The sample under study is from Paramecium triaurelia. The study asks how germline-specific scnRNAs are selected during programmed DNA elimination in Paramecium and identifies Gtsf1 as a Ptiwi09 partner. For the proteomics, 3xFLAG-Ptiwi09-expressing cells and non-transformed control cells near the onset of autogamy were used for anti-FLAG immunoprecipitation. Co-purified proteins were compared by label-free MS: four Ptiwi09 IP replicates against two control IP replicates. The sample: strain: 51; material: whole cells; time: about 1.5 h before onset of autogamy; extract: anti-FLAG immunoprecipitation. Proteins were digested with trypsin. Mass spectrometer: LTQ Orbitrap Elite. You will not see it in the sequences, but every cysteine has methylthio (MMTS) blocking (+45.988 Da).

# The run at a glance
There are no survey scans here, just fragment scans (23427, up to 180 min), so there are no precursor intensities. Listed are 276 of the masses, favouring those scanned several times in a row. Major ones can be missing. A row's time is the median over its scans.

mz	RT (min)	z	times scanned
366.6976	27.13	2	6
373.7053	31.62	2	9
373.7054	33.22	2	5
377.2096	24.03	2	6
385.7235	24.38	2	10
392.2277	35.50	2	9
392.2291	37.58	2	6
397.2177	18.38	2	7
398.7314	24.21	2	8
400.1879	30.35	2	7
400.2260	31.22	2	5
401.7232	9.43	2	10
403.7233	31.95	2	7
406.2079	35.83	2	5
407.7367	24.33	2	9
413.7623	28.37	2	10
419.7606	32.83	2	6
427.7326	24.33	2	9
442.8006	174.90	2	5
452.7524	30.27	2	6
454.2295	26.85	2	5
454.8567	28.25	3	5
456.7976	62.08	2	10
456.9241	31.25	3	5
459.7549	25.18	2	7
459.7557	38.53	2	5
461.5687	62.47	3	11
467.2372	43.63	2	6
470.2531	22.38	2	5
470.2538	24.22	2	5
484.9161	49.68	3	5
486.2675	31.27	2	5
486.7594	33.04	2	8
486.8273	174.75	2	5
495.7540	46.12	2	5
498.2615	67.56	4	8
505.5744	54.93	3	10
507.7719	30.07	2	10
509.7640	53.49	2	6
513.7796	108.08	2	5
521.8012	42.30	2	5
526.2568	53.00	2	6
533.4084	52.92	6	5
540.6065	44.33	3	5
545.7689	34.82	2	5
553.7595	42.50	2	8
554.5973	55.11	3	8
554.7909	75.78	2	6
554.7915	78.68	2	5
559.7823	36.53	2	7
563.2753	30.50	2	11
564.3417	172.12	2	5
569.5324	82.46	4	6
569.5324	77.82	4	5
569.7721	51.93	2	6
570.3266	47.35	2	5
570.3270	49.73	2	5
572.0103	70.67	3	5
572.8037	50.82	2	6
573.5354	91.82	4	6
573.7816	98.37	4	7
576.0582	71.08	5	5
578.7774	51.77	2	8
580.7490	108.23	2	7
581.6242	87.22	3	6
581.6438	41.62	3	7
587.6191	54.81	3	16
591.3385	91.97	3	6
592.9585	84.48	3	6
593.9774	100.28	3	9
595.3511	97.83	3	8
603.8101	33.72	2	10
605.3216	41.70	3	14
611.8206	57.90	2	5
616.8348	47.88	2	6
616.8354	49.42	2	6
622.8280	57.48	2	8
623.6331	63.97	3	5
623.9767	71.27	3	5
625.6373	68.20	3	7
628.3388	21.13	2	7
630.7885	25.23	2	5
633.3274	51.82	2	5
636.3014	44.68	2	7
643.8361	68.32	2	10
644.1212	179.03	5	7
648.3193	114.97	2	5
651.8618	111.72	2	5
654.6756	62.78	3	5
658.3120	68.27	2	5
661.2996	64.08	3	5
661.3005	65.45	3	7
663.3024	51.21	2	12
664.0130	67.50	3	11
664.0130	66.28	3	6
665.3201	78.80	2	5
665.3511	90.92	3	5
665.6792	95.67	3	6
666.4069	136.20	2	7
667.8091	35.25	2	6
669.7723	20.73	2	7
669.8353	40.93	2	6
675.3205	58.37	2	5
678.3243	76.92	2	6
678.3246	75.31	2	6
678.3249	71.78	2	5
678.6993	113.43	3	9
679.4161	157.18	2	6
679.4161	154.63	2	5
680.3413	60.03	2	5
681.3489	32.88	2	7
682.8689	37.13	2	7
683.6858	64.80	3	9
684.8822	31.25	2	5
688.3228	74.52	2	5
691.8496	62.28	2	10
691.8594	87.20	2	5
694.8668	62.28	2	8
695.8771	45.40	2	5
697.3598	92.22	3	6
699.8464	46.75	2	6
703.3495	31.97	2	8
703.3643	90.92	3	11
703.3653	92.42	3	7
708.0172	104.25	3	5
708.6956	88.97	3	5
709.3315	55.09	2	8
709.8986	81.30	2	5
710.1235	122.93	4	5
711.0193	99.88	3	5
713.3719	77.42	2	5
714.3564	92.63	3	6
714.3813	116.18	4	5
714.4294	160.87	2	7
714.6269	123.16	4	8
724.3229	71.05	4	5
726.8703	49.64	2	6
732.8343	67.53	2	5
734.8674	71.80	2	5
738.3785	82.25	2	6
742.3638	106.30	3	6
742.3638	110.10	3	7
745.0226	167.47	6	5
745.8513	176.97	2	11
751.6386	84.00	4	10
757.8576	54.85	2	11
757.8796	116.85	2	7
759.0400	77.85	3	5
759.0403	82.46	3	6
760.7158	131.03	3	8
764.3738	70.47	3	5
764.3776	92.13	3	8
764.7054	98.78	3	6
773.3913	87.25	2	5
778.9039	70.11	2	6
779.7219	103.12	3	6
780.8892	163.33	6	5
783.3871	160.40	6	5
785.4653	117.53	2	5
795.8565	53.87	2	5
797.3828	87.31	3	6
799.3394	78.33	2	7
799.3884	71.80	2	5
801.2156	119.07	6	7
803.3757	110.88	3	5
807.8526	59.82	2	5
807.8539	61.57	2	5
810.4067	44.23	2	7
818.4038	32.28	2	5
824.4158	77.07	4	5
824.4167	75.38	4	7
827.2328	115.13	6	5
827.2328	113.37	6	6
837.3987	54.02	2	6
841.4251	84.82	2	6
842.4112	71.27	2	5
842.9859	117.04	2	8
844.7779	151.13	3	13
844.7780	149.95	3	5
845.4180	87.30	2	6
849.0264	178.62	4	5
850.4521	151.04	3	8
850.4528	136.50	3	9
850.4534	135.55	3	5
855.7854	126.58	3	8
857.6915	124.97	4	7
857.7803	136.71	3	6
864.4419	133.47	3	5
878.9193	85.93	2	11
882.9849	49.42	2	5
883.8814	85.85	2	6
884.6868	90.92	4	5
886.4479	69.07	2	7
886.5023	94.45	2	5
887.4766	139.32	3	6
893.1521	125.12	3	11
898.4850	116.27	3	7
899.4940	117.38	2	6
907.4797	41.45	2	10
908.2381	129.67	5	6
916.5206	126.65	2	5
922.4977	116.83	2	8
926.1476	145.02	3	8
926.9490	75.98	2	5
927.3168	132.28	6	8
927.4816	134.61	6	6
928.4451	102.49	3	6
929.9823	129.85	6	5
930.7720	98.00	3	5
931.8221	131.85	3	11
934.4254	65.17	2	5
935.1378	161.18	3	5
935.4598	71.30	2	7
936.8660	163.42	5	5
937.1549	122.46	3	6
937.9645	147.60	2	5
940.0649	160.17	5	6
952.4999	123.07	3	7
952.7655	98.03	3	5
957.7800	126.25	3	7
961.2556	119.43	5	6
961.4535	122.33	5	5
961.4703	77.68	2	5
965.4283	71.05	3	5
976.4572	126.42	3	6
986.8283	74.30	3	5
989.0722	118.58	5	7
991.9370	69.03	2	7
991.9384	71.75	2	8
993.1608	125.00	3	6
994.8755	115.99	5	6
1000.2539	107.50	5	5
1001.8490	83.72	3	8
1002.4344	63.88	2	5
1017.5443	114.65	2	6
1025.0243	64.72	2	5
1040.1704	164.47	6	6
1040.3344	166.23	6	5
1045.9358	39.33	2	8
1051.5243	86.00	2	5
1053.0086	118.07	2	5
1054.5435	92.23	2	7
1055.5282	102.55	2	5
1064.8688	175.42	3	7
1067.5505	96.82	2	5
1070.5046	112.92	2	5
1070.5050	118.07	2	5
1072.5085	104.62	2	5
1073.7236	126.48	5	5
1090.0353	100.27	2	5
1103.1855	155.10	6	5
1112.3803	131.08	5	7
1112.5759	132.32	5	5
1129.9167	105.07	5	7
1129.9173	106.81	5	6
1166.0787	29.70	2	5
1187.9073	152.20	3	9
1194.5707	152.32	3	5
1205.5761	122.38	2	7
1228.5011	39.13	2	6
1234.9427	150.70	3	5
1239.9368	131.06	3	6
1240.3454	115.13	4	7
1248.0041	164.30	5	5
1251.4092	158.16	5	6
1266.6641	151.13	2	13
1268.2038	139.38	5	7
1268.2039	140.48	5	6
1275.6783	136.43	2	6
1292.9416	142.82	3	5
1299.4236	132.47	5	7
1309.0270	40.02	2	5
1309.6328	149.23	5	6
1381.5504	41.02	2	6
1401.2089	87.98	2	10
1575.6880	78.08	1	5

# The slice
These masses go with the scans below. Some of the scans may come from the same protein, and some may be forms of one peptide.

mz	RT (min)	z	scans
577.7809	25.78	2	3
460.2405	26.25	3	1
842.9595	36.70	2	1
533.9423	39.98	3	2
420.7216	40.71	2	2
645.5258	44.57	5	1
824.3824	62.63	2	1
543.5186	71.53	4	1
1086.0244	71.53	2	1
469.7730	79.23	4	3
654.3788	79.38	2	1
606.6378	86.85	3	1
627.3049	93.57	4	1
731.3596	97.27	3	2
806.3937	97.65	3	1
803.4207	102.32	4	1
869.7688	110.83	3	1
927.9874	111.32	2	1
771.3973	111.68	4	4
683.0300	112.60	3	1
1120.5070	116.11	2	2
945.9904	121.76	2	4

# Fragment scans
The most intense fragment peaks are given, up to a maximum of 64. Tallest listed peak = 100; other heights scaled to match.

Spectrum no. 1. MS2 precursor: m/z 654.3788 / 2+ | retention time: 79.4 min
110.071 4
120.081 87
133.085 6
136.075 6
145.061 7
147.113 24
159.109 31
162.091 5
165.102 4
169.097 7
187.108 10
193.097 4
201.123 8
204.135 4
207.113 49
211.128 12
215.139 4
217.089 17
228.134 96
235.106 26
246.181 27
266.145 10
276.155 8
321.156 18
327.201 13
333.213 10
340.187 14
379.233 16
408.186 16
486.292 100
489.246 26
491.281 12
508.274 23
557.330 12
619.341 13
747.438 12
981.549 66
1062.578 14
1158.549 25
Call: INVPHKFPEVK (99%)
Protein: Uncharacterized protein (POCTA_138.1.T0850206, A0A8S1W8B8, Paramecium octaurelia)
Ions assigned:
110.071 4 H immonium
120.081 87 F immonium
133.085 6 ?
136.075 6 ?
145.061 7 ?
147.113 24 y1
159.109 31 ?
162.091 5 ?
165.102 4 ?
169.097 7 ?
187.108 10 ?
193.097 4 ?
201.123 8 ?
204.135 4 ?
207.113 49 ?
211.128 12 ?
215.139 4 ?
217.089 17 ?
228.134 96 b2
235.106 26 ?
246.181 27 y2
266.145 10 ?
276.155 8 ?
321.156 18 ?
327.201 13 b3
333.213 10 ?
340.187 14 ?
379.233 16 ?
408.186 16 ?
486.292 100 ?
489.246 26 ?
491.281 12 y8²⁺
508.274 23 ?
557.330 12 ?
619.341 13 y5
747.438 12 y6
981.549 66 y8
1062.578 14 b9
1158.549 25 ?

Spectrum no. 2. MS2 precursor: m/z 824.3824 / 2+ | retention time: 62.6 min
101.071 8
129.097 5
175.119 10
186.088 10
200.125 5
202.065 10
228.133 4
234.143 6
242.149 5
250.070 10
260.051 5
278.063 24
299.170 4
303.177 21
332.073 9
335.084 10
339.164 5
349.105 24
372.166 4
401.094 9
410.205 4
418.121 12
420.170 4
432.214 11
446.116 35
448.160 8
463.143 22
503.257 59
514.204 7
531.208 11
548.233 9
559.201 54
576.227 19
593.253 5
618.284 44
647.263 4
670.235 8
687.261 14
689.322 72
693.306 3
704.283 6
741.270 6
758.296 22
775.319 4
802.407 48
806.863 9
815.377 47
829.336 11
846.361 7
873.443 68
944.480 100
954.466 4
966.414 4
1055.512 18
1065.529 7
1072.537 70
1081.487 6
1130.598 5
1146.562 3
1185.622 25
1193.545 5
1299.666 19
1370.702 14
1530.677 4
Call: QCANLQAAIADAEQR (99%)
Protein: Keratin, type II cytoskeletal 6A (KRT6A, P02538, Homo sapiens) (or a close relative), a common contaminant
Ions assigned:
101.071 8 a1
129.097 5 ?
175.119 10 y1
186.088 10 internal-AN
200.125 5 ?
202.065 10 ?
228.133 4 internal-NL
234.143 6 ?
242.149 5 internal-LQ
250.070 10 a2
260.051 5 b2-H2O
278.063 24 b2
299.170 4 internal-ANL
303.177 21 y2
332.073 9 b3-NH3
335.084 10 internal-CAN
339.164 5 ?
349.105 24 ?
372.166 4 ?
401.094 9 ?
410.205 4 ?
418.121 12 ?
420.170 4 ?
432.214 11 ?
446.116 35 b4-NH3
448.160 8 ?
463.143 22 b4
503.257 59 y4
514.204 7 ?
531.208 11 ?
548.233 9 a5
559.201 54 b5-NH3
576.227 19 b5
593.253 5 ?
618.284 44 y5
647.263 4 ?
670.235 8 ?
687.261 14 b6-NH3
689.322 72 y6
693.306 3 ?
704.283 6 b6
741.270 6 ?
758.296 22 b7-NH3
775.319 4 b7
802.407 48 y7
806.863 9 ?
815.377 47 precursor-H2O²⁺
829.336 11 b8-NH3
846.361 7 b8
873.443 68 y8
944.480 100 y9
954.466 4 ?
966.414 4 ?
1055.512 18 y10-NH3
1065.529 7 ?
1072.537 70 y10
1081.487 6 ?
1130.598 5 ?
1146.562 3 ?
1185.622 25 y11
1193.545 5 ?
1299.666 19 y12
1370.702 14 y13
1530.677 4 ?

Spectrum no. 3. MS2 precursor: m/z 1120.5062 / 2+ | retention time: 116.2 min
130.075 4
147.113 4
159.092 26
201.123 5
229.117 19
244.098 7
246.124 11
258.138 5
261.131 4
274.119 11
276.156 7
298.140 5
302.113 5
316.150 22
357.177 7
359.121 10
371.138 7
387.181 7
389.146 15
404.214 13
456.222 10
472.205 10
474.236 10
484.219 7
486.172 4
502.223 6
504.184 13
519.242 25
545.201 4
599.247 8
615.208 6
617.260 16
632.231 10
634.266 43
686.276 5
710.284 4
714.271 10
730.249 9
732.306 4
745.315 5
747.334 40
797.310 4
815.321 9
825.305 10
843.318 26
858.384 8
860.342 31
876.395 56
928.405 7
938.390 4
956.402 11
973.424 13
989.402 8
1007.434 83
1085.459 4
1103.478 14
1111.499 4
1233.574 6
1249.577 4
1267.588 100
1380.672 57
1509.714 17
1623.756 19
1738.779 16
Call: IDSWDNELFLMEIDDQEK (99%)
Protein: Uncharacterized protein (POCTA_138.1.T0850206, A0A8S1W8B8, Paramecium octaurelia)
Ions assigned:
130.075 4 ?
147.113 4 y1
159.092 26 W immonium
201.123 5 a2
229.117 19 b2
244.098 7 ?
246.124 11 internal-SW-CO
258.138 5 ?
261.131 4 ?
274.119 11 internal-SW
276.156 7 y2
298.140 5 b3-H2O
302.113 5 internal-WD
316.150 22 b3
357.177 7 internal-NEL
359.121 10 internal-DNE
371.138 7 ?
387.181 7 ?
389.146 15 internal-DSW
404.214 13 y3
456.222 10 ?
472.205 10 internal-DNEL
474.236 10 ?
484.219 7 b4-H2O
486.172 4 ?
502.223 6 ?
504.184 13 ?
519.242 25 y4
545.201 4 internal-WDNE
599.247 8 b5-H2O
615.208 6 ?
617.260 16 b5
632.231 10 ?
634.266 43 y5
686.276 5 ?
710.284 4 ?
714.271 10 b6-NH3
730.249 9 ?
732.306 4 ?
745.315 5 ?
747.334 40 ?
797.310 4 ?
815.321 9 ?
825.305 10 ?
843.318 26 b7-NH3
858.384 8 y7-H2O
860.342 31 b7
876.395 56 y7
928.405 7 ?
938.390 4 ?
956.402 11 b8-NH3
973.424 13 b8
989.402 8 ?
1007.434 83 y8
1085.459 4 ?
1103.478 14 ?
1111.499 4 precursor-H2O²⁺
1233.574 6 b10
1249.577 4 y10-H2O
1267.588 100 y10
1380.672 57 y11
1509.714 17 y12
1623.756 19 y13
1738.779 16 y14

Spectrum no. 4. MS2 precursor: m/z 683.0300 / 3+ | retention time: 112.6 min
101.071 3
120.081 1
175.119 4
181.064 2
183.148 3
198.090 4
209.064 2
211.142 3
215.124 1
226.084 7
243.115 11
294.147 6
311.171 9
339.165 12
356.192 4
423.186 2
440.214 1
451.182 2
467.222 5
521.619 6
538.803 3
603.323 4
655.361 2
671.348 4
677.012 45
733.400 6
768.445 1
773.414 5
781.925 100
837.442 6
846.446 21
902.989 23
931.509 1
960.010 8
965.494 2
Call: QNLEPLFEQYINNLRR (99%)
Protein: Keratin, type II cytoskeletal 6A (KRT6A, P02538, Homo sapiens) (or a close relative), a common contaminant
Ions assigned:
101.071 3 a1
120.081 1 F immonium
175.119 4 y1
181.064 2 ?
183.148 3 internal-PL-CO
198.090 4 ?
209.064 2 ?
211.142 3 internal-PL
215.124 1 ?
226.084 7 b2-NH3
243.115 11 ?
294.147 6 ?
311.171 9 ?
339.165 12 b3-NH3
356.192 4 b3
423.186 2 ?
440.214 1 ?
451.182 2 ?
467.222 5 b4-H2O
521.619 6 ?
538.803 3 y8²⁺
603.323 4 y9²⁺
655.361 2 y5-NH3
671.348 4 ?
677.012 45 ?
733.400 6 y11²⁺
768.445 1 y6-NH3
773.414 5 y12-NH3²⁺
781.925 100 y12²⁺
837.442 6 y13-H2O²⁺
846.446 21 y13²⁺
902.989 23 y14²⁺
931.509 1 y7-NH3
960.010 8 y15²⁺
965.494 2 ?

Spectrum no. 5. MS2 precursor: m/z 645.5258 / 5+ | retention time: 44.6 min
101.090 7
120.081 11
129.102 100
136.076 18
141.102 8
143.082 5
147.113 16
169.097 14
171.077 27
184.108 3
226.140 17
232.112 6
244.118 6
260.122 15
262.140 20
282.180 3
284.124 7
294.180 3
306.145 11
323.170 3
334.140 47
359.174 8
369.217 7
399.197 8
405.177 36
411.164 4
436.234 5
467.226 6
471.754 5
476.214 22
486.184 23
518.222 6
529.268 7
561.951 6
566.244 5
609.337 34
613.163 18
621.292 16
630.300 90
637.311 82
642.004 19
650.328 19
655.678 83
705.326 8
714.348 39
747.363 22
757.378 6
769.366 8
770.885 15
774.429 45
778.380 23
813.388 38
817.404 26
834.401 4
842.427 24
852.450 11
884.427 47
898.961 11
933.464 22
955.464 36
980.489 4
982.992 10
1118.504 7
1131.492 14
Call: not identified

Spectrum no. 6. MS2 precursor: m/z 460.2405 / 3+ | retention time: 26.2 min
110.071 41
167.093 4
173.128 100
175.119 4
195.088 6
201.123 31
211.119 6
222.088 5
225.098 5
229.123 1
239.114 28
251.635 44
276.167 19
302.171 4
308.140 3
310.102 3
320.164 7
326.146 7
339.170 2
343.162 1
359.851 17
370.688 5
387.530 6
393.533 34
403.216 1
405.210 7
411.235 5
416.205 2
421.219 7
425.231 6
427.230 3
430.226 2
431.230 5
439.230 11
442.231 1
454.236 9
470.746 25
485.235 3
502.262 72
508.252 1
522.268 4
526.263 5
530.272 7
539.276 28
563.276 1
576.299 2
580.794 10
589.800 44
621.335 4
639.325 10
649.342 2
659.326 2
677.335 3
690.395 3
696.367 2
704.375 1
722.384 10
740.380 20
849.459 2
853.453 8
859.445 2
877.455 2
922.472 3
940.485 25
Call: SITHSITHPETR (99%)
Protein: a variant or close relative of Uncharacterized protein (POCTA_138.1.T0090058, A0A8S1SCR8, Paramecium octaurelia)
Ions assigned:
110.071 41 H immonium
167.093 4 ?
173.128 100 a2
175.119 4 y1
195.088 6 ?
201.123 31 b2
211.119 6 internal-TH-CO
222.088 5 ?
225.098 5 internal-HS
229.123 1 ?
239.114 28 internal-TH
251.635 44 y4²⁺
276.167 19 y2
302.171 4 b3
308.140 3 ?
310.102 3 ?
320.164 7 y5²⁺
326.146 7 internal-THS
339.170 2 ?
343.162 1 ?
359.851 17 y9³⁺
370.688 5 y6²⁺
387.530 6 ?
393.533 34 y10³⁺
403.216 1 ?
405.210 7 y3
411.235 5 a4
416.205 2 ?
421.219 7 b4-H2O
425.231 6 ?
427.230 3 y7²⁺
430.226 2 b8-H2O²⁺
431.230 5 y11³⁺
439.230 11 b4
442.231 1 ?
454.236 9 precursor-H2O³⁺
470.746 25 y8²⁺
485.235 3 y4-NH3
502.262 72 y4
508.252 1 b5-H2O
522.268 4 ?
526.263 5 b5
530.272 7 y9-H2O²⁺
539.276 28 y9²⁺
563.276 1 ?
576.299 2 ?
580.794 10 y10-H2O²⁺
589.800 44 y10²⁺
621.335 4 b6-H2O
639.325 10 y5
649.342 2 ?
659.326 2 ?
677.335 3 ?
690.395 3 ?
696.367 2 ?
704.375 1 ?
722.384 10 b7-H2O
740.380 20 ?
849.459 2 a8
853.453 8 y7
859.445 2 b8-H2O
877.455 2 b8
922.472 3 y8-H2O
940.485 25 y8

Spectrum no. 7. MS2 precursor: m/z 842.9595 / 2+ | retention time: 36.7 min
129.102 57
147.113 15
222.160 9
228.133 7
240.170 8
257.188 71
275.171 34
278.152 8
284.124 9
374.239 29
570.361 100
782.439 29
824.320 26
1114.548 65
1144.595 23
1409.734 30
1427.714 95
Call: KKPADFTNPDPVVQK via the M+1 peak (99%)
Protein: a variant or close relative of Uncharacterized protein (POCTA_138.1.T0090058, A0A8S1SCR8, Paramecium octaurelia)
Ions assigned:
129.102 57 y1-H2O
147.113 15 y1
222.160 9 ?
228.133 7 internal-VQ
240.170 8 b2-NH3
257.188 71 ?
275.171 34 y2
278.152 8 ?
284.124 9 internal-PAD
374.239 29 y3
570.361 100 y5
782.439 29 y7
824.320 26 ?
1114.548 65 b10
1144.595 23 y10
1409.734 30 b13
1427.714 95 y13

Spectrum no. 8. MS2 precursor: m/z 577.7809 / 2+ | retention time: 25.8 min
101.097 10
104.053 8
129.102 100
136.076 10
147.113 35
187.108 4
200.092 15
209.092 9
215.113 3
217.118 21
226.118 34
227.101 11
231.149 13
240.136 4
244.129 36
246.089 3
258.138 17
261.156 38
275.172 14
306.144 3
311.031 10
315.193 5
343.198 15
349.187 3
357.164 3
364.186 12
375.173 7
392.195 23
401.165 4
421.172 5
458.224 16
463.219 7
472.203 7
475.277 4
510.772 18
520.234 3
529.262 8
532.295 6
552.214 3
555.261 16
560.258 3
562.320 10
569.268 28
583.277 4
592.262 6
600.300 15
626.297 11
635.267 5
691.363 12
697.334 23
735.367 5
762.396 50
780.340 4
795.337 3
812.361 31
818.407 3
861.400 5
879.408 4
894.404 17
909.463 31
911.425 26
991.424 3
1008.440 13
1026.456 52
Call: KDVDAAYMNK (99%)
Protein: Keratin, type II cytoskeletal 6A (KRT6A, P02538, Homo sapiens) (or a close relative), a common contaminant
Ions assigned:
101.097 10 ?
104.053 8 M immonium
129.102 100 y1-H2O
136.076 10 Y immonium
147.113 35 y1
187.108 4 ?
200.092 15 ?
209.092 9 ?
215.113 3 ?
217.118 21 ?
226.118 34 b2-H2O
227.101 11 b2-NH3
231.149 13 ?
240.136 4 ?
244.129 36 b2
246.089 3 internal-MN
258.138 17 ?
261.156 38 y2
275.172 14 ?
306.144 3 internal-AAY
311.031 10 ?
315.193 5 ?
343.198 15 b3
349.187 3 ?
357.164 3 ?
364.186 12 ?
375.173 7 y3-NH3
392.195 23 y3
401.165 4 internal-DVDA
421.172 5 internal-DAAY
458.224 16 b4
463.219 7 ?
472.203 7 ?
475.277 4 ?
510.772 18 ?
520.234 3 ?
529.262 8 b5
532.295 6 ?
552.214 3 ?
555.261 16 y4
560.258 3 ?
562.320 10 ?
569.268 28 precursor-NH3²⁺
583.277 4 b6-NH3
592.262 6 ?
600.300 15 b6
626.297 11 y5
635.267 5 ?
691.363 12 ?
697.334 23 y6
735.367 5 ?
762.396 50 ?
780.340 4 ?
795.337 3 y7-NH3
812.361 31 y7
818.407 3 ?
861.400 5 ?
879.408 4 ?
894.404 17 b8
909.463 31 ?
911.425 26 y8
991.424 3 b9-NH3
1008.440 13 b9
1026.456 52 y9

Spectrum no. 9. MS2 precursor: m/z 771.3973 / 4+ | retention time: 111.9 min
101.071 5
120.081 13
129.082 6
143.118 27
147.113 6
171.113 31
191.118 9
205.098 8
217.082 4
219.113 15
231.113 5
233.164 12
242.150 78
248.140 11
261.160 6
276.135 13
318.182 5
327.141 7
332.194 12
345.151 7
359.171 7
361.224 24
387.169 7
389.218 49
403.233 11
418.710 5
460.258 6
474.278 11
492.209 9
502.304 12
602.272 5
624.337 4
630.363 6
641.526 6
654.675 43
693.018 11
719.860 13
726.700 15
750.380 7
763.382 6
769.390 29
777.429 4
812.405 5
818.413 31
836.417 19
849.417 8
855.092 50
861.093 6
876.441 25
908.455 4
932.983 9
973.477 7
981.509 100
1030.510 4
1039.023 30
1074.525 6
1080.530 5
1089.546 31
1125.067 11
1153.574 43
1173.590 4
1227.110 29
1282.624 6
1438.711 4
Call: AVAFIQFGATDPIDVVHQVTHPDNTYVK (99%)
Protein: a variant or close relative of Uncharacterized protein (POCTA_138.1.T0090058, A0A8S1SCR8, Paramecium octaurelia)
Ions assigned:
101.071 5 Q immonium
120.081 13 F immonium
129.082 6 ?
143.118 27 a2
147.113 6 y1
171.113 31 b2
191.118 9 internal-AF-CO
205.098 8 internal-FG
217.082 4 internal-TD
219.113 15 internal-AF
231.113 5 ?
233.164 12 internal-FI-CO
242.150 78 b3
248.140 11 internal-QF-CO
261.160 6 internal-FI
276.135 13 internal-QF
318.182 5 internal-VAF
327.141 7 ?
332.194 12 ?
345.151 7 ?
359.171 7 ?
361.224 24 a4
387.169 7 ?
389.218 49 b4
403.233 11 ?
418.710 5 y7²⁺
460.258 6 internal-AFIQ
474.278 11 ?
492.209 9 ?
502.304 12 b5
602.272 5 ?
624.337 4 y5
630.363 6 b6
641.526 6 ?
654.675 43 y17³⁺
693.018 11 y18³⁺
719.860 13 y12²⁺
726.700 15 y19³⁺
750.380 7 y20³⁺
763.382 6 ?
769.390 29 y13²⁺
777.429 4 b7
812.405 5 ?
818.413 31 y22³⁺
836.417 19 y7
849.417 8 ?
855.092 50 ?
861.093 6 y23³⁺
876.441 25 y15²⁺
908.455 4 ?
932.983 9 y16²⁺
973.477 7 y8
981.509 100 y17²⁺
1030.510 4 y18-NH3²⁺
1039.023 30 y18²⁺
1074.525 6 y9
1080.530 5 ?
1089.546 31 y19²⁺
1125.067 11 y20²⁺
1153.574 43 y21²⁺
1173.590 4 y10
1227.110 29 y22²⁺
1282.624 6 y23-NH3²⁺
1438.711 4 y12

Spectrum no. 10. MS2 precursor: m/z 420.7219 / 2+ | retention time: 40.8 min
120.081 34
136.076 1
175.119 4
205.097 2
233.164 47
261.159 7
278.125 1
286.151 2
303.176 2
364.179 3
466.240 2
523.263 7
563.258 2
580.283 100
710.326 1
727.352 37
Call: LFGGYQR (99%)
Protein: Uncharacterized protein (POCTA_138.1.T0850206, A0A8S1W8B8, Paramecium octaurelia)
Ions assigned:
120.081 34 F immonium
136.076 1 Y immonium
175.119 4 y1
205.097 2 internal-FG
233.164 47 a2
261.159 7 b2
278.125 1 ?
286.151 2 y2-NH3
303.176 2 y2
364.179 3 y6²⁺
466.240 2 y3
523.263 7 y4
563.258 2 y5-NH3
580.283 100 y5
710.326 1 y6-NH3
727.352 37 y6

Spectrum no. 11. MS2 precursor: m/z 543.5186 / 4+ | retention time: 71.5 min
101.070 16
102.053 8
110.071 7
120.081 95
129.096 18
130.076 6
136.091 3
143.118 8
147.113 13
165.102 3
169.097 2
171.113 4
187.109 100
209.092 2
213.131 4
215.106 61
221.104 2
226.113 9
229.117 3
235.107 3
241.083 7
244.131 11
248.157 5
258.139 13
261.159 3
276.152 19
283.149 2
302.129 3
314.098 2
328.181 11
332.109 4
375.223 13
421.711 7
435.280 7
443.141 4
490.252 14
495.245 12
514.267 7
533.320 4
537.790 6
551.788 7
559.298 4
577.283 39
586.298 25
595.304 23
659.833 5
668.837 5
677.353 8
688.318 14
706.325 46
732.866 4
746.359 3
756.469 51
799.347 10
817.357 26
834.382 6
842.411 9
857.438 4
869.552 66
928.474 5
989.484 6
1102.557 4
Call: DKGIQYHFISFQESDVEK via the M+1 peak (99%)
Protein: a variant or close relative of Uncharacterized protein (POCTA_138.1.T0090058, A0A8S1SCR8, Paramecium octaurelia)
Ions assigned:
101.070 16 Q immonium
102.053 8 ?
110.071 7 H immonium
120.081 95 F immonium
129.096 18 ?
130.076 6 ?
136.091 3 ?
143.118 8 internal-GI-CO
147.113 13 y1
165.102 3 ?
169.097 2 ?
171.113 4 internal-GI
187.109 100 ?
209.092 2 ?
213.131 4 ?
215.106 61 ?
221.104 2 ?
226.113 9 ?
229.117 3 internal-VE
235.107 3 internal-SF
241.083 7 ?
244.131 11 b2
248.157 5 ?
258.139 13 ?
261.159 3 internal-FI
276.152 19 y2
283.149 2 ?
302.129 3 ?
314.098 2 internal-ESD-H2O
328.181 11 ?
332.109 4 internal-ESD
375.223 13 y3
421.711 7 b7²⁺
435.280 7 ?
443.141 4 ?
490.252 14 y4
495.245 12 b8²⁺
514.267 7 ?
533.320 4 ?
537.790 6 ?
551.788 7 b9²⁺
559.298 4 ?
577.283 39 y5
586.298 25 b10-H2O²⁺
595.304 23 b10²⁺
659.833 5 b11-H2O²⁺
668.837 5 b11²⁺
677.353 8 ?
688.318 14 ?
706.325 46 y6
732.866 4 b12²⁺
746.359 3 ?
756.469 51 ?
799.347 10 ?
817.357 26 y7-NH3
834.382 6 y7
842.411 9 b7
857.438 4 ?
869.552 66 ?
928.474 5 ?
989.484 6 b8
1102.557 4 ?

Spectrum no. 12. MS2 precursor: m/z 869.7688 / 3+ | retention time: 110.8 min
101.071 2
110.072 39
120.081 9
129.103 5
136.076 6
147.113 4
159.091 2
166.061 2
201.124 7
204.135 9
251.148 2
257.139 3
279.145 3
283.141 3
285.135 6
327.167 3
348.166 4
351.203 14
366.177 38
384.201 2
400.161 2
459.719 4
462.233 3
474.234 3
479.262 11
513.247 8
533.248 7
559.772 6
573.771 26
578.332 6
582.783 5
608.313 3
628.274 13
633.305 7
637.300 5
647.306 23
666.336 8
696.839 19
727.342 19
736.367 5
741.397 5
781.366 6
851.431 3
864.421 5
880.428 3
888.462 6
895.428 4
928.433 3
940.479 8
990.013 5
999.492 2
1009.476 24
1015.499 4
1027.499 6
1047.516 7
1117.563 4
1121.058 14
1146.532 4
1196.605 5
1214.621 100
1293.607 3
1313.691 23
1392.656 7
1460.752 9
Call: DIHFDVPANHFVPTQFYVQFGK via the M+1 peak (99%)
Protein: a variant or close relative of Uncharacterized protein (POCTA_138.1.T0090058, A0A8S1SCR8, Paramecium octaurelia)
Ions assigned:
101.071 2 Q immonium
110.072 39 H immonium
120.081 9 F immonium
129.103 5 y1-H2O
136.076 6 Y immonium
147.113 4 y1
159.091 2 ?
166.061 2 ?
201.124 7 a2
204.135 9 y2
251.148 2 internal-IH
257.139 3 internal-HF-CO
279.145 3 ?
283.141 3 internal-PAN
285.135 6 internal-HF
327.167 3 internal-PTQ
348.166 4 b3-H2O
351.203 14 y3
366.177 38 b3
384.201 2 internal-HFV
400.161 2 internal-HFD
459.719 4 ?
462.233 3 y4-NH3
474.234 3 internal-PTQF
479.262 11 y4
513.247 8 b4
533.248 7 ?
559.772 6 ?
573.771 26 b10²⁺
578.332 6 y5
582.783 5 ?
608.313 3 ?
628.274 13 b5
633.305 7 ?
637.300 5 internal-PTQFY
647.306 23 b11²⁺
666.336 8 internal-PANHFV
696.839 19 b12²⁺
727.342 19 b6
736.367 5 b13-H2O²⁺
741.397 5 y6
781.366 6 ?
851.431 3 ?
864.421 5 ?
880.428 3 ?
888.462 6 y7
895.428 4 b8
928.433 3 ?
940.479 8 y16²⁺
990.013 5 y17²⁺
999.492 2 y8-NH3
1009.476 24 b9
1015.499 4 ?
1027.499 6 ?
1047.516 7 ?
1117.563 4 y9
1121.058 14 y19²⁺
1146.532 4 b10
1196.605 5 y10-H2O
1214.621 100 y10
1293.607 3 b11
1313.691 23 y11
1392.656 7 ?
1460.752 9 y12

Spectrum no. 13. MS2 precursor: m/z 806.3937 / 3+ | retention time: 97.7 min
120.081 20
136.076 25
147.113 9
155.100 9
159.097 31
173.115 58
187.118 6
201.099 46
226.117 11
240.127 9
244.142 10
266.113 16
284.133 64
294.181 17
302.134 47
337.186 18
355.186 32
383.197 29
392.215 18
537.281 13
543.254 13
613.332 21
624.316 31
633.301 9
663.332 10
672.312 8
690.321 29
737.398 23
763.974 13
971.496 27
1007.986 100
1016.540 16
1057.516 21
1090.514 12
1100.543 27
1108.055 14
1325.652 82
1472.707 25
Call: EATVGGGDQKFPQEYAISGWFK via the M+2 peak (99%)
Protein: a variant or close relative of Uncharacterized protein (POCTA_138.1.T0090058, A0A8S1SCR8, Paramecium octaurelia)
Ions assigned:
120.081 20 F immonium
136.076 25 Y immonium
147.113 9 y1
155.100 9 ?
159.097 31 ?
173.115 58 ?
187.118 6 ?
201.099 46 ?
226.117 11 internal-PQ
240.127 9 ?
244.142 10 ?
266.113 16 ?
284.133 64 ?
294.181 17 y2
302.134 47 b3
337.186 18 ?
355.186 32 ?
383.197 29 b4-H2O
392.215 18 ?
537.281 13 y4
543.254 13 ?
613.332 21 ?
624.316 31 y5
633.301 9 ?
663.332 10 y11²⁺
672.312 8 ?
690.321 29 ?
737.398 23 y6
763.974 13 ?
971.496 27 y8
1007.986 100 y18²⁺
1016.540 16 ?
1057.516 21 y19²⁺
1090.514 12 b11
1100.543 27 y9
1108.055 14 y20²⁺
1325.652 82 y11
1472.707 25 y12

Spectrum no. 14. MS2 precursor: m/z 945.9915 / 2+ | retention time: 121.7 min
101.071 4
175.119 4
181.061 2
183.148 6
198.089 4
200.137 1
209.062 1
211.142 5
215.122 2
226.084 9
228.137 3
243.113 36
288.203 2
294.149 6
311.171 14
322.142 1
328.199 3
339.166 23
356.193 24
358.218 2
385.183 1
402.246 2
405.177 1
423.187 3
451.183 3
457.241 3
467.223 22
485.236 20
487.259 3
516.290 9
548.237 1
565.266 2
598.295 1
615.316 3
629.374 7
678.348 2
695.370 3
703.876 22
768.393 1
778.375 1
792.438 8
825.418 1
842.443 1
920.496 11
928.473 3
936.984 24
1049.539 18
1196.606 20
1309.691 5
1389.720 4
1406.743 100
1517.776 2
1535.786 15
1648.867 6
Compared with scan 4, the neutral mass is about 156.10 Da lighter. The peaks in common include scan 4's b3 and y1. Shifted by that mass, divided by the ion's charge: scan 4's y12²⁺ to 703.876 (y11²⁺ here), y13²⁺ to 768.393 (y12²⁺ here).
Call: QNLEPLFEQYINNLR (99%)
Protein: Keratin, type II cytoskeletal 6A (KRT6A, P02538, Homo sapiens) (or a close relative), a common contaminant
Ions assigned:
101.071 4 a1
175.119 4 y1
181.061 2 ?
183.148 6 internal-PL-CO
198.089 4 ?
200.137 1 ?
209.062 1 ?
211.142 5 internal-PL
215.122 2 ?
226.084 9 b2-NH3
228.137 3 ?
243.113 36 ?
288.203 2 y2
294.149 6 ?
311.171 14 ?
322.142 1 ?
328.199 3 a3
339.166 23 b3-NH3
356.193 24 b3
358.218 2 ?
385.183 1 ?
402.246 2 y3
405.177 1 internal-FEQ
423.187 3 ?
451.183 3 ?
457.241 3 a4
467.223 22 b4-H2O
485.236 20 b4
487.259 3 internal-EPLF
516.290 9 y4
548.237 1 ?
565.266 2 b5-NH3
598.295 1 ?
615.316 3 internal-PLFEQ
629.374 7 y5
678.348 2 b6-NH3
695.370 3 b6
703.876 22 y11²⁺
768.393 1 y12²⁺
778.375 1 internal-PLFEQY
792.438 8 y6
825.418 1 b7-NH3
842.443 1 b7
920.496 11 y7
928.473 3 ?
936.984 24 precursor-H2O²⁺
1049.539 18 y8
1196.606 20 y9
1309.691 5 y10
1389.720 4 y11-NH3
1406.743 100 y11
1517.776 2 y12-H2O
1535.786 15 y12
1648.867 6 y13

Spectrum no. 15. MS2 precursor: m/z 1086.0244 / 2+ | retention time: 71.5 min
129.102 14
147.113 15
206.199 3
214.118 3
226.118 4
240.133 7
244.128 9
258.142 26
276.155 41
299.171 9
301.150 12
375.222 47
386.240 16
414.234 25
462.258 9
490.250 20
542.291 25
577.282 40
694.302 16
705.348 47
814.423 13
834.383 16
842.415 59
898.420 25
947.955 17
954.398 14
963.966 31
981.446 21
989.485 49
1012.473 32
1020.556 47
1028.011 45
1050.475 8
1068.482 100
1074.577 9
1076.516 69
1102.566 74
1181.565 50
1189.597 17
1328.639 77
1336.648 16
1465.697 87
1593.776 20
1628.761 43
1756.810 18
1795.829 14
Call: DKGIQYHFISFQESDVEK via the M+1 peak (99%)
Protein: a variant or close relative of Uncharacterized protein (POCTA_138.1.T0090058, A0A8S1SCR8, Paramecium octaurelia)
Ions assigned:
129.102 14 y1-H2O
147.113 15 y1
206.199 3 ?
214.118 3 ?
226.118 4 b2-H2O
240.133 7 ?
244.128 9 b2
258.142 26 y2-H2O
276.155 41 y2
299.171 9 internal-GIQ
301.150 12 b3
375.222 47 y3
386.240 16 a4
414.234 25 b4
462.258 9 ?
490.250 20 y4
542.291 25 b5
577.282 40 y5
694.302 16 ?
705.348 47 b6
814.423 13 a7
834.383 16 y7
842.415 59 b7
898.420 25 b15²⁺
947.955 17 b16²⁺
954.398 14 ?
963.966 31 y16²⁺
981.446 21 y8
989.485 49 b8
1012.473 32 b17²⁺
1020.556 47 ?
1028.011 45 y17²⁺
1050.475 8 y9-H2O
1068.482 100 y9
1074.577 9 a9
1076.516 69 precursor-H2O²⁺
1102.566 74 b9
1181.565 50 y10
1189.597 17 b10
1328.639 77 y11
1336.648 16 ?
1465.697 87 y12
1593.776 20 b13
1628.761 43 y13
1756.810 18 y14
1795.829 14 b15

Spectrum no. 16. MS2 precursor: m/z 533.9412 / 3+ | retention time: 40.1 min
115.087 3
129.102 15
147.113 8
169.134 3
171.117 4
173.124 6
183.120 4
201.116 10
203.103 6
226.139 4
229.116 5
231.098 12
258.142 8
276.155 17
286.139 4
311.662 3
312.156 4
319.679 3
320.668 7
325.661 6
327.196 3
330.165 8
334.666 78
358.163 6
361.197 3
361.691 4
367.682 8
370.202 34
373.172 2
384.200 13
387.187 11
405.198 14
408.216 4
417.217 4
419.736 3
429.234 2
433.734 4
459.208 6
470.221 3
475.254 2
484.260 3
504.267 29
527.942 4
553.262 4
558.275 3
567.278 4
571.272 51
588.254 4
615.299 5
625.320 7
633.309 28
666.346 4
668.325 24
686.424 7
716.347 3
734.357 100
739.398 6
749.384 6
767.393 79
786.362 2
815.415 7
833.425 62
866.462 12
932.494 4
Call: TPKDEPVVTEVEEK (99%)
Protein: a variant or close relative of Uncharacterized protein (POCTA_138.1.T0090058, A0A8S1SCR8, Paramecium octaurelia)
Ions assigned:
115.087 3 ?
129.102 15 y1-H2O
147.113 8 y1
169.134 3 ?
171.117 4 ?
173.124 6 ?
183.120 4 ?
201.116 10 ?
203.103 6 y3²⁺
226.139 4 ?
229.116 5 internal-EV
231.098 12 internal-TE
258.142 8 y2-H2O
276.155 17 y2
286.139 4 b5²⁺
311.662 3 ?
312.156 4 internal-VTE-H2O
319.679 3 ?
320.668 7 ?
325.661 6 b6-H2O²⁺
327.196 3 ?
330.165 8 internal-VTE
334.666 78 b6²⁺
358.163 6 internal-EVE
361.197 3 ?
361.691 4 ?
367.682 8 y6²⁺
370.202 34 ?
373.172 2 internal-KDE
384.200 13 b7²⁺
387.187 11 y3-H2O
405.198 14 y3
408.216 4 ?
417.217 4 y7²⁺
419.736 3 ?
429.234 2 internal-VVTE
433.734 4 b8²⁺
459.208 6 internal-TEVE
470.221 3 internal-PKDE
475.254 2 b9-H2O²⁺
484.260 3 b9²⁺
504.267 29 y4
527.942 4 precursor-H2O³⁺
553.262 4 b5-H2O
558.275 3 ?
567.278 4 internal-PKDEP
571.272 51 b5
588.254 4 ?
615.299 5 y5-H2O
625.320 7 ?
633.309 28 y5
666.346 4 internal-PKDEPV
668.325 24 b6
686.424 7 ?
716.347 3 y6-H2O
734.357 100 y6
739.398 6 a7
749.384 6 b7-H2O
767.393 79 b7
786.362 2 ?
815.415 7 y7-H2O
833.425 62 y7
866.462 12 b8
932.494 4 y8

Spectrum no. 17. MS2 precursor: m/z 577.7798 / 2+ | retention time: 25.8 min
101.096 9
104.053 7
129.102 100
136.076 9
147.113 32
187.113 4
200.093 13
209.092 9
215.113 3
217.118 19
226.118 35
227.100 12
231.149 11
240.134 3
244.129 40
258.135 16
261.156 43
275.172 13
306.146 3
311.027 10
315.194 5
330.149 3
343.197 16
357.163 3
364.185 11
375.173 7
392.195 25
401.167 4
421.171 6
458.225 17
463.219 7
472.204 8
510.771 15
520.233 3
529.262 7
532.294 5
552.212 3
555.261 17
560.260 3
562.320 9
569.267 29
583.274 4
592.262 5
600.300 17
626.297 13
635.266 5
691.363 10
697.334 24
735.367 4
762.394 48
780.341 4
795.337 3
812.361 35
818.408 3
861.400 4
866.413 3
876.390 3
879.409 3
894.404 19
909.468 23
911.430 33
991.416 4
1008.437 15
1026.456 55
Same precursor as scan 8 and at about the same time. Recurring here: scan 8's y2, y3, y4, y5, y6, y7, y8 and y9.
Call: KDVDAAYMNK (99%)
Protein: Keratin, type II cytoskeletal 6A (KRT6A, P02538, Homo sapiens) (or a close relative), a common contaminant
Ions assigned:
101.096 9 ?
104.053 7 M immonium
129.102 100 y1-H2O
136.076 9 Y immonium
147.113 32 y1
187.113 4 ?
200.093 13 ?
209.092 9 ?
215.113 3 ?
217.118 19 ?
226.118 35 b2-H2O
227.100 12 b2-NH3
231.149 11 ?
240.134 3 ?
244.129 40 b2
258.135 16 ?
261.156 43 y2
275.172 13 ?
306.146 3 internal-AAY
311.027 10 ?
315.194 5 ?
330.149 3 ?
343.197 16 b3
357.163 3 ?
364.185 11 ?
375.173 7 y3-NH3
392.195 25 y3
401.167 4 internal-DVDA
421.171 6 internal-DAAY
458.225 17 b4
463.219 7 ?
472.204 8 ?
510.771 15 ?
520.233 3 ?
529.262 7 b5
532.294 5 ?
552.212 3 ?
555.261 17 y4
560.260 3 ?
562.320 9 ?
569.267 29 precursor-NH3²⁺
583.274 4 b6-NH3
592.262 5 ?
600.300 17 b6
626.297 13 y5
635.266 5 ?
691.363 10 ?
697.334 24 y6
735.367 4 ?
762.394 48 ?
780.341 4 ?
795.337 3 y7-NH3
812.361 35 y7
818.408 3 ?
861.400 4 ?
866.413 3 a8
876.390 3 b8-H2O
879.409 3 ?
894.404 19 b8
909.468 23 ?
911.430 33 y8
991.416 4 b9-NH3
1008.437 15 b9
1026.456 55 y9

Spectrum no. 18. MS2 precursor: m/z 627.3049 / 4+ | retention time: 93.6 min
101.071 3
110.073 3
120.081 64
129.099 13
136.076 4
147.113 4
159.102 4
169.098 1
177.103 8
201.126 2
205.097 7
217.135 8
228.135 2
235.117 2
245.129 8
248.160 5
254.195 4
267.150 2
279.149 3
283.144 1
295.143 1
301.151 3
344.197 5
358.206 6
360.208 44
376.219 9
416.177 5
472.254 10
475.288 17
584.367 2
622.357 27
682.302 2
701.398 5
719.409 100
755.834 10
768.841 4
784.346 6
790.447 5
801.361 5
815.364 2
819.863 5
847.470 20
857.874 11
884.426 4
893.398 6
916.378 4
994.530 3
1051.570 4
Call: KGDDFTHDKDFFGFGAPFVQTK via the M+2 peak (99%)
Protein: a variant or close relative of Uncharacterized protein (POCTA_138.1.T0090058, A0A8S1SCR8, Paramecium octaurelia)
Ions assigned:
101.071 3 Q immonium
110.073 3 H immonium
120.081 64 F immonium
129.099 13 ?
136.076 4 ?
147.113 4 y1
159.102 4 ?
169.098 1 b2-NH3
177.103 8 internal-FG-CO
201.126 2 ?
205.097 7 internal-FG
217.135 8 internal-PF-CO
228.135 2 internal-VQ
235.117 2 ?
245.129 8 internal-PF
248.160 5 y2
254.195 4 ?
267.150 2 internal-FF-CO
279.149 3 ?
283.144 1 b3-H2O
295.143 1 internal-FF
301.151 3 b3
344.197 5 internal-PFV
358.206 6 y3-H2O
360.208 44 y6²⁺
376.219 9 y3
416.177 5 b4
472.254 10 internal-PFVQ
475.288 17 y4
584.367 2 ?
622.357 27 y5
682.302 2 ?
701.398 5 y6-H2O
719.409 100 y6
755.834 10 b13²⁺
768.841 4 ?
784.346 6 ?
790.447 5 y7
801.361 5 b7
815.364 2 ?
819.863 5 ?
847.470 20 y8
857.874 11 b15²⁺
884.426 4 ?
893.398 6 b16²⁺
916.378 4 b8
994.530 3 y9
1051.570 4 ?

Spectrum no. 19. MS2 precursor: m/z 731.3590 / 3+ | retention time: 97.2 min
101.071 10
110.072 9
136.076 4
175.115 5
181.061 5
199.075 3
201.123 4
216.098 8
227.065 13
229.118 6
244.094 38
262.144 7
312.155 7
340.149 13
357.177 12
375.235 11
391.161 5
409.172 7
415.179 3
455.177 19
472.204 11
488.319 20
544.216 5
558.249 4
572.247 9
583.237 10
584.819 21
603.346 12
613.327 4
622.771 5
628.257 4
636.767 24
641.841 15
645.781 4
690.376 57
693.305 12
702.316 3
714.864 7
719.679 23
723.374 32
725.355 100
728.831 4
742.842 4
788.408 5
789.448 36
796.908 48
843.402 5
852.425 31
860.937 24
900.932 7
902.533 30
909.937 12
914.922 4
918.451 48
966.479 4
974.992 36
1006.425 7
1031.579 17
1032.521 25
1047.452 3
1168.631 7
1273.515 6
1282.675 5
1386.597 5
Call: QDLDQFYNHELVSDIISR (99%)
Protein: a variant or close relative of Uncharacterized protein (POCTA_138.1.T0090058, A0A8S1SCR8, Paramecium octaurelia)
Ions assigned:
101.071 10 a1
110.072 9 H immonium
136.076 4 Y immonium
175.115 5 ?
181.061 5 ?
199.075 3 ?
201.123 4 internal-IS
216.098 8 a2
227.065 13 b2-NH3
229.118 6 internal-DL
244.094 38 b2
262.144 7 ?
312.155 7 ?
340.149 13 b3-NH3
357.177 12 b3
375.235 11 y3
391.161 5 internal-DQF
409.172 7 ?
415.179 3 ?
455.177 19 b4-NH3
472.204 11 b4
488.319 20 y4
544.216 5 internal-YNHE
558.249 4 ?
572.247 9 b9-H2O²⁺
583.237 10 b5-NH3
584.819 21 y10²⁺
603.346 12 y5
613.327 4 ?
622.771 5 ?
628.257 4 ?
636.767 24 b10-H2O²⁺
641.841 15 y11²⁺
645.781 4 ?
690.376 57 y6
693.305 12 b11-H2O²⁺
702.316 3 b11²⁺
714.864 7 y12-NH3²⁺
719.679 23 ?
723.374 32 y12²⁺
725.355 100 precursor-H2O³⁺
728.831 4 ?
742.842 4 b12-H2O²⁺
788.408 5 ?
789.448 36 y7
796.908 48 y13²⁺
843.402 5 ?
852.425 31 y14-NH3²⁺
860.937 24 y14²⁺
900.932 7 ?
902.533 30 y8
909.937 12 y15-NH3²⁺
914.922 4 ?
918.451 48 y15²⁺
966.479 4 y16-NH3²⁺
974.992 36 y16²⁺
1006.425 7 b8-H2O
1031.579 17 y9
1032.521 25 ?
1047.452 3 ?
1168.631 7 y10
1273.515 6 b10-NH3
1282.675 5 y11
1386.597 5 b11-NH3

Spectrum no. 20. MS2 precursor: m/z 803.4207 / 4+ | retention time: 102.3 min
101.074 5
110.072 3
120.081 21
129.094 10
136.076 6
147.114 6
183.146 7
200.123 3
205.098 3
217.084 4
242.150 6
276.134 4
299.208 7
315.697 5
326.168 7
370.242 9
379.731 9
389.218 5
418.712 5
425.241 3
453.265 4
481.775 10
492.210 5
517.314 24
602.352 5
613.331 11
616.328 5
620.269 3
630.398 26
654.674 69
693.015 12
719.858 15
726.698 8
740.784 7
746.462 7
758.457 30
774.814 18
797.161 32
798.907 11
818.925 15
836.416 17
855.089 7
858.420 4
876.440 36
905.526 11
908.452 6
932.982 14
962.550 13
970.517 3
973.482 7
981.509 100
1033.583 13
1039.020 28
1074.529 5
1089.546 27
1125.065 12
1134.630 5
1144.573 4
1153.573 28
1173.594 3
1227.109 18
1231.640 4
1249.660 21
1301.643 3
Relative to scan 9, this peptide measures about 128.09 Da heavier. Recurring here: scan 9's y17³⁺, y18²⁺, y18³⁺, y19²⁺, y19³⁺, y20²⁺, y21²⁺ and y22²⁺. Moved by the same mass: scan 9's b2 to 299.208 (b3 here), b3 to 370.242 (b4 here), b4 to 517.314 (b5 here), b5 to 630.398 (b6 here), b6 to 758.457 (b7 here).
Call: KAVAFIQFGATDPIDVVHQVTHPDNTYVK (99%)
Protein: a variant or close relative of Uncharacterized protein (POCTA_138.1.T0090058, A0A8S1SCR8, Paramecium octaurelia)
Ions assigned:
101.074 5 ?
110.072 3 H immonium
120.081 21 F immonium
129.094 10 ?
136.076 6 Y immonium
147.114 6 y1
183.146 7 ?
200.123 3 ?
205.098 3 internal-FG
217.084 4 internal-TD
242.150 6 internal-IQ
276.134 4 internal-QF
299.208 7 b3
315.697 5 ?
326.168 7 ?
370.242 9 b4
379.731 9 b7²⁺
389.218 5 internal-FIQ
418.712 5 y7²⁺
425.241 3 internal-PIDV
453.265 4 b8²⁺
481.775 10 b9²⁺
492.210 5 ?
517.314 24 b5
602.352 5 ?
613.331 11 ?
616.328 5 b12-H2O²⁺
620.269 3 ?
630.398 26 b6
654.674 69 y17³⁺
693.015 12 y18³⁺
719.858 15 y12²⁺
726.698 8 y19³⁺
740.784 7 ?
746.462 7 ?
758.457 30 b7
774.814 18 ?
797.161 32 ?
798.907 11 ?
818.925 15 y14²⁺
836.416 17 y7
855.089 7 ?
858.420 4 ?
876.440 36 y15²⁺
905.526 11 b8
908.452 6 ?
932.982 14 y16²⁺
962.550 13 b9
970.517 3 ?
973.482 7 y8
981.509 100 y17²⁺
1033.583 13 b10
1039.020 28 y18²⁺
1074.529 5 y9
1089.546 27 y19²⁺
1125.065 12 y20²⁺
1134.630 5 b11
1144.573 4 y21-H2O²⁺
1153.573 28 y21²⁺
1173.594 3 y10
1227.109 18 y22²⁺
1231.640 4 b12-H2O
1249.660 21 b12
1301.643 3 y11

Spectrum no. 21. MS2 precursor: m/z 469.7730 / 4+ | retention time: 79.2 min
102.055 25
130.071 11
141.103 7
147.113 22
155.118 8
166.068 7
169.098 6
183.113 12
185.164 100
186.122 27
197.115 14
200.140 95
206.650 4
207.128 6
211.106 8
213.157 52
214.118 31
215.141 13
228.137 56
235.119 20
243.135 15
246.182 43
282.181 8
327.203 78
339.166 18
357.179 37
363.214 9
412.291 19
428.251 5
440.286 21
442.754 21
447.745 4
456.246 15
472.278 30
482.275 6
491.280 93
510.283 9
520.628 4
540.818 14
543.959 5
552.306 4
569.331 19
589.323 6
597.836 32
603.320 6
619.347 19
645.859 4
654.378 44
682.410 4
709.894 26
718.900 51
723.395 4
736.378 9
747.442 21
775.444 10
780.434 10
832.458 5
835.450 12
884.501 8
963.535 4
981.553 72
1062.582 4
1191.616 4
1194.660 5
Relative to scan 1, the neutral mass is about 568.32 Da heavier. The peaks in common include scan 1's y1, y2, y5, y6, y8 and y8²⁺.
Call: IVNIEINVPHKFPEVK (99%)
Protein: Uncharacterized protein (POCTA_138.1.T0850206, A0A8S1W8B8, Paramecium octaurelia)
Ions assigned:
102.055 25 E immonium
130.071 11 ?
141.103 7 ?
147.113 22 y1
155.118 8 ?
166.068 7 ?
169.098 6 ?
183.113 12 ?
185.164 100 a2
186.122 27 ?
197.115 14 ?
200.140 95 internal-NI-CO
206.650 4 ?
207.128 6 ?
211.106 8 ?
213.157 52 ?
214.118 31 internal-VN
215.141 13 internal-IE-CO
228.137 56 internal-NI
235.119 20 internal-PH
243.135 15 internal-IE
246.182 43 y2
282.181 8 ?
327.203 78 b3
339.166 18 internal-NIE-H2O
357.179 37 internal-NIE
363.214 9 internal-PHK
412.291 19 a4
428.251 5 ?
440.286 21 b4
442.754 21 y7²⁺
447.745 4 ?
456.246 15 internal-VNIE
472.278 30 y4
482.275 6 y8-H2O²⁺
491.280 93 y8²⁺
510.283 9 internal-PHKF
520.628 4 ?
540.818 14 y9²⁺
543.959 5 ?
552.306 4 b5-NH3
569.331 19 b5
589.323 6 y10-NH3²⁺
597.836 32 y10²⁺
603.320 6 ?
619.347 19 y5
645.859 4 y11-NH3²⁺
654.378 44 y11²⁺
682.410 4 b6
709.894 26 y12-H2O²⁺
718.900 51 y12²⁺
723.395 4 ?
736.378 9 internal-PHKFPE
747.442 21 y6
775.444 10 y13²⁺
780.434 10 ?
832.458 5 y14²⁺
835.450 12 ?
884.501 8 y7
963.535 4 y8-H2O
981.553 72 y8
1062.582 4 ?
1191.616 4 ?
1194.660 5 y10

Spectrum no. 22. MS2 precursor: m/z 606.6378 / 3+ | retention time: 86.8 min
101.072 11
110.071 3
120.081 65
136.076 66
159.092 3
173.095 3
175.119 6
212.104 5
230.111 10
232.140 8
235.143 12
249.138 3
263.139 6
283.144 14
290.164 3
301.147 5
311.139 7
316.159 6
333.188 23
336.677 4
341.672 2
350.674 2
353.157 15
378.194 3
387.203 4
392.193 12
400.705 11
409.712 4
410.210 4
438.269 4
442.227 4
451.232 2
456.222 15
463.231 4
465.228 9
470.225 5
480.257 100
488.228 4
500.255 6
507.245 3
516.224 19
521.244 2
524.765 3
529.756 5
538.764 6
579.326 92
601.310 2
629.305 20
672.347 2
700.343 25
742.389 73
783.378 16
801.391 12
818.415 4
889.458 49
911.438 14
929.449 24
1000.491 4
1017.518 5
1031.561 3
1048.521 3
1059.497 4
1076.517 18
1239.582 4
Call: TNHYLATQFYVFTGR (99%)
Protein: a variant or close relative of Uncharacterized protein (POCTA_138.1.T0090058, A0A8S1SCR8, Paramecium octaurelia)
Ions assigned:
101.072 11 Q immonium
110.071 3 H immonium
120.081 65 F immonium
136.076 66 Y immonium
159.092 3 ?
173.095 3 ?
175.119 6 y1
212.104 5 ?
230.111 10 ?
232.140 8 y2
235.143 12 internal-YV-CO
249.138 3 ?
263.139 6 internal-YV
283.144 14 internal-FY-CO
290.164 3 y5²⁺
301.147 5 ?
311.139 7 internal-FY
316.159 6 y3-NH3
333.188 23 y3
336.677 4 ?
341.672 2 b6-H2O²⁺
350.674 2 b6²⁺
353.157 15 b3
378.194 3 ?
387.203 4 ?
392.193 12 b7-H2O²⁺
400.705 11 ?
409.712 4 ?
410.210 4 internal-FYV
438.269 4 ?
442.227 4 ?
451.232 2 ?
456.222 15 b8-H2O²⁺
463.231 4 y4-NH3
465.228 9 b8²⁺
470.225 5 ?
480.257 100 y4
488.228 4 a4
500.255 6 y8-H2O²⁺
507.245 3 ?
516.224 19 b4
521.244 2 ?
524.765 3 ?
529.756 5 b9-H2O²⁺
538.764 6 b9²⁺
579.326 92 y5
601.310 2 a5
629.305 20 b5
672.347 2 a6
700.343 25 b6
742.389 73 y6
783.378 16 b7-H2O
801.391 12 b7
818.415 4 ?
889.458 49 y7
911.438 14 b8-H2O
929.449 24 b8
1000.491 4 y8-NH3
1017.518 5 y8
1031.561 3 ?
1048.521 3 a9
1059.497 4 b9-NH3
1076.517 18 b9
1239.582 4 b10

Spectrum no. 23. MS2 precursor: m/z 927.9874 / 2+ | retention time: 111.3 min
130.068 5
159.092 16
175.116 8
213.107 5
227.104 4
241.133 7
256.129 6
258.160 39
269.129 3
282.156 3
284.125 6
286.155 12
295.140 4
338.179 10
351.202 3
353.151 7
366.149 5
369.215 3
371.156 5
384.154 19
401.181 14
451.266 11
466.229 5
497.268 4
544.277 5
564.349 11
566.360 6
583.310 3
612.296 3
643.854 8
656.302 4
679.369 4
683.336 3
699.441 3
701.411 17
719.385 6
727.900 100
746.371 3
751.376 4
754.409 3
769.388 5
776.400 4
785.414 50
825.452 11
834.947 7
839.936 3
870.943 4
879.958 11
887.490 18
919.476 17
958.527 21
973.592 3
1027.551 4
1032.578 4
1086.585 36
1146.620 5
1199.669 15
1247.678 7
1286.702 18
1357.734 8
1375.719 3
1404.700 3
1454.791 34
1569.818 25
Call: WVDPASIQAWHLLYR (99%)
Protein: a variant or close relative of Uncharacterized protein (POCTA_138.1.T0090058, A0A8S1SCR8, Paramecium octaurelia)
Ions assigned:
130.068 5 ?
159.092 16 W immonium
175.116 8 y1
213.107 5 ?
227.104 4 ?
241.133 7 ?
256.129 6 internal-PAS
258.160 39 a2
269.129 3 ?
282.156 3 ?
284.125 6 internal-DPA
286.155 12 b2
295.140 4 ?
338.179 10 y2
351.202 3 ?
353.151 7 ?
366.149 5 ?
369.215 3 internal-PASI
371.156 5 internal-DPAS
384.154 19 ?
401.181 14 b3
451.266 11 y3
466.229 5 ?
497.268 4 internal-PASIQ
544.277 5 ?
564.349 11 y4
566.360 6 ?
583.310 3 ?
612.296 3 ?
643.854 8 y10²⁺
656.302 4 b6
679.369 4 y11²⁺
683.336 3 ?
699.441 3 ?
701.411 17 y5
719.385 6 y12-NH3²⁺
727.900 100 y12²⁺
746.371 3 ?
751.376 4 b7-H2O
754.409 3 ?
769.388 5 b7
776.400 4 y13-H2O²⁺
785.414 50 y13²⁺
825.452 11 ?
834.947 7 y14²⁺
839.936 3 ?
870.943 4 ?
879.958 11 ?
887.490 18 y6
919.476 17 precursor-NH3²⁺
958.527 21 y7
973.592 3 ?
1027.551 4 ?
1032.578 4 ?
1086.585 36 y8
1146.620 5 ?
1199.669 15 y9
1247.678 7 ?
1286.702 18 y10
1357.734 8 y11
1375.719 3 ?
1404.700 3 b12
1454.791 34 y12
1569.818 25 y13

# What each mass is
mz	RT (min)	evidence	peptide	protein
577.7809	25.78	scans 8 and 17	KDVDAAYMNK	KRT6A of Homo sapiens (or a close relative), a contaminant
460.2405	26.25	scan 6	SITHSITHPETR	a variant or close relative of Uncharacterized protein (A0A8S1SCR8)
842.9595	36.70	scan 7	KKPADFTNPDPVVQK via the M+1 peak	a variant or close relative of Uncharacterized protein (A0A8S1SCR8)
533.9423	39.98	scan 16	TPKDEPVVTEVEEK	a variant or close relative of Uncharacterized protein (A0A8S1SCR8)
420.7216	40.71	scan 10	LFGGYQR	Uncharacterized protein (A0A8S1W8B8)
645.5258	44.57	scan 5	no label	-
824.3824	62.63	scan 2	QCANLQAAIADAEQR	KRT6A of Homo sapiens (or a close relative), a contaminant
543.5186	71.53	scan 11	DKGIQYHFISFQESDVEK via the M+1 peak	a variant or close relative of Uncharacterized protein (A0A8S1SCR8)
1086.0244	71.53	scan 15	DKGIQYHFISFQESDVEK via the M+1 peak	a variant or close relative of Uncharacterized protein (A0A8S1SCR8)
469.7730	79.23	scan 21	IVNIEINVPHKFPEVK	Uncharacterized protein (A0A8S1W8B8)
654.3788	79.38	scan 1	INVPHKFPEVK	Uncharacterized protein (A0A8S1W8B8)
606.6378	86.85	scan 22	TNHYLATQFYVFTGR	a variant or close relative of Uncharacterized protein (A0A8S1SCR8)
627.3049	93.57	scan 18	KGDDFTHDKDFFGFGAPFVQTK via the M+2 peak	a variant or close relative of Uncharacterized protein (A0A8S1SCR8)
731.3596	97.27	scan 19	QDLDQFYNHELVSDIISR	a variant or close relative of Uncharacterized protein (A0A8S1SCR8)
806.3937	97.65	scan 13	EATVGGGDQKFPQEYAISGWFK via the M+2 peak	a variant or close relative of Uncharacterized protein (A0A8S1SCR8)
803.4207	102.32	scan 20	KAVAFIQFGATDPIDVVHQVTHPDNTYVK	a variant or close relative of Uncharacterized protein (A0A8S1SCR8)
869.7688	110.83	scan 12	DIHFDVPANHFVPTQFYVQFGK via the M+1 peak	a variant or close relative of Uncharacterized protein (A0A8S1SCR8)
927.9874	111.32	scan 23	WVDPASIQAWHLLYR	a variant or close relative of Uncharacterized protein (A0A8S1SCR8)
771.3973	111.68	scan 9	AVAFIQFGATDPIDVVHQVTHPDNTYVK	a variant or close relative of Uncharacterized protein (A0A8S1SCR8)
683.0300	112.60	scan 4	QNLEPLFEQYINNLRR	KRT6A of Homo sapiens (or a close relative), a contaminant
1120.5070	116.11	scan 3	IDSWDNELFLMEIDDQEK	Uncharacterized protein (A0A8S1W8B8)
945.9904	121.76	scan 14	QNLEPLFEQYINNLR	KRT6A of Homo sapiens (or a close relative), a contaminant

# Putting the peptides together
- Scans 1, 3, 10 and 21: 4 peptides of Uncharacterized protein (POCTA_138.1.T0850206, A0A8S1W8B8, Paramecium octaurelia). These scans cover residues 261-278, 308-323 and 426-432 of its 646 residues.
- Scans 2, 4, 8, 14 and 17: 4 peptides of Keratin, type II cytoskeletal 6A (KRT6A, P02538, Homo sapiens), a common contaminant. These scans cover residues 208-223, 272-281 and 401-415 of its 564 residues.
- Scans 6, 7, 9, 11, 12, 13, 15, 16, 18, 19, 20, 22 and 23: 12 peptides of Uncharacterized protein (POCTA_138.1.T0090058, A0A8S1SCR8, Paramecium octaurelia) or of its close relatives.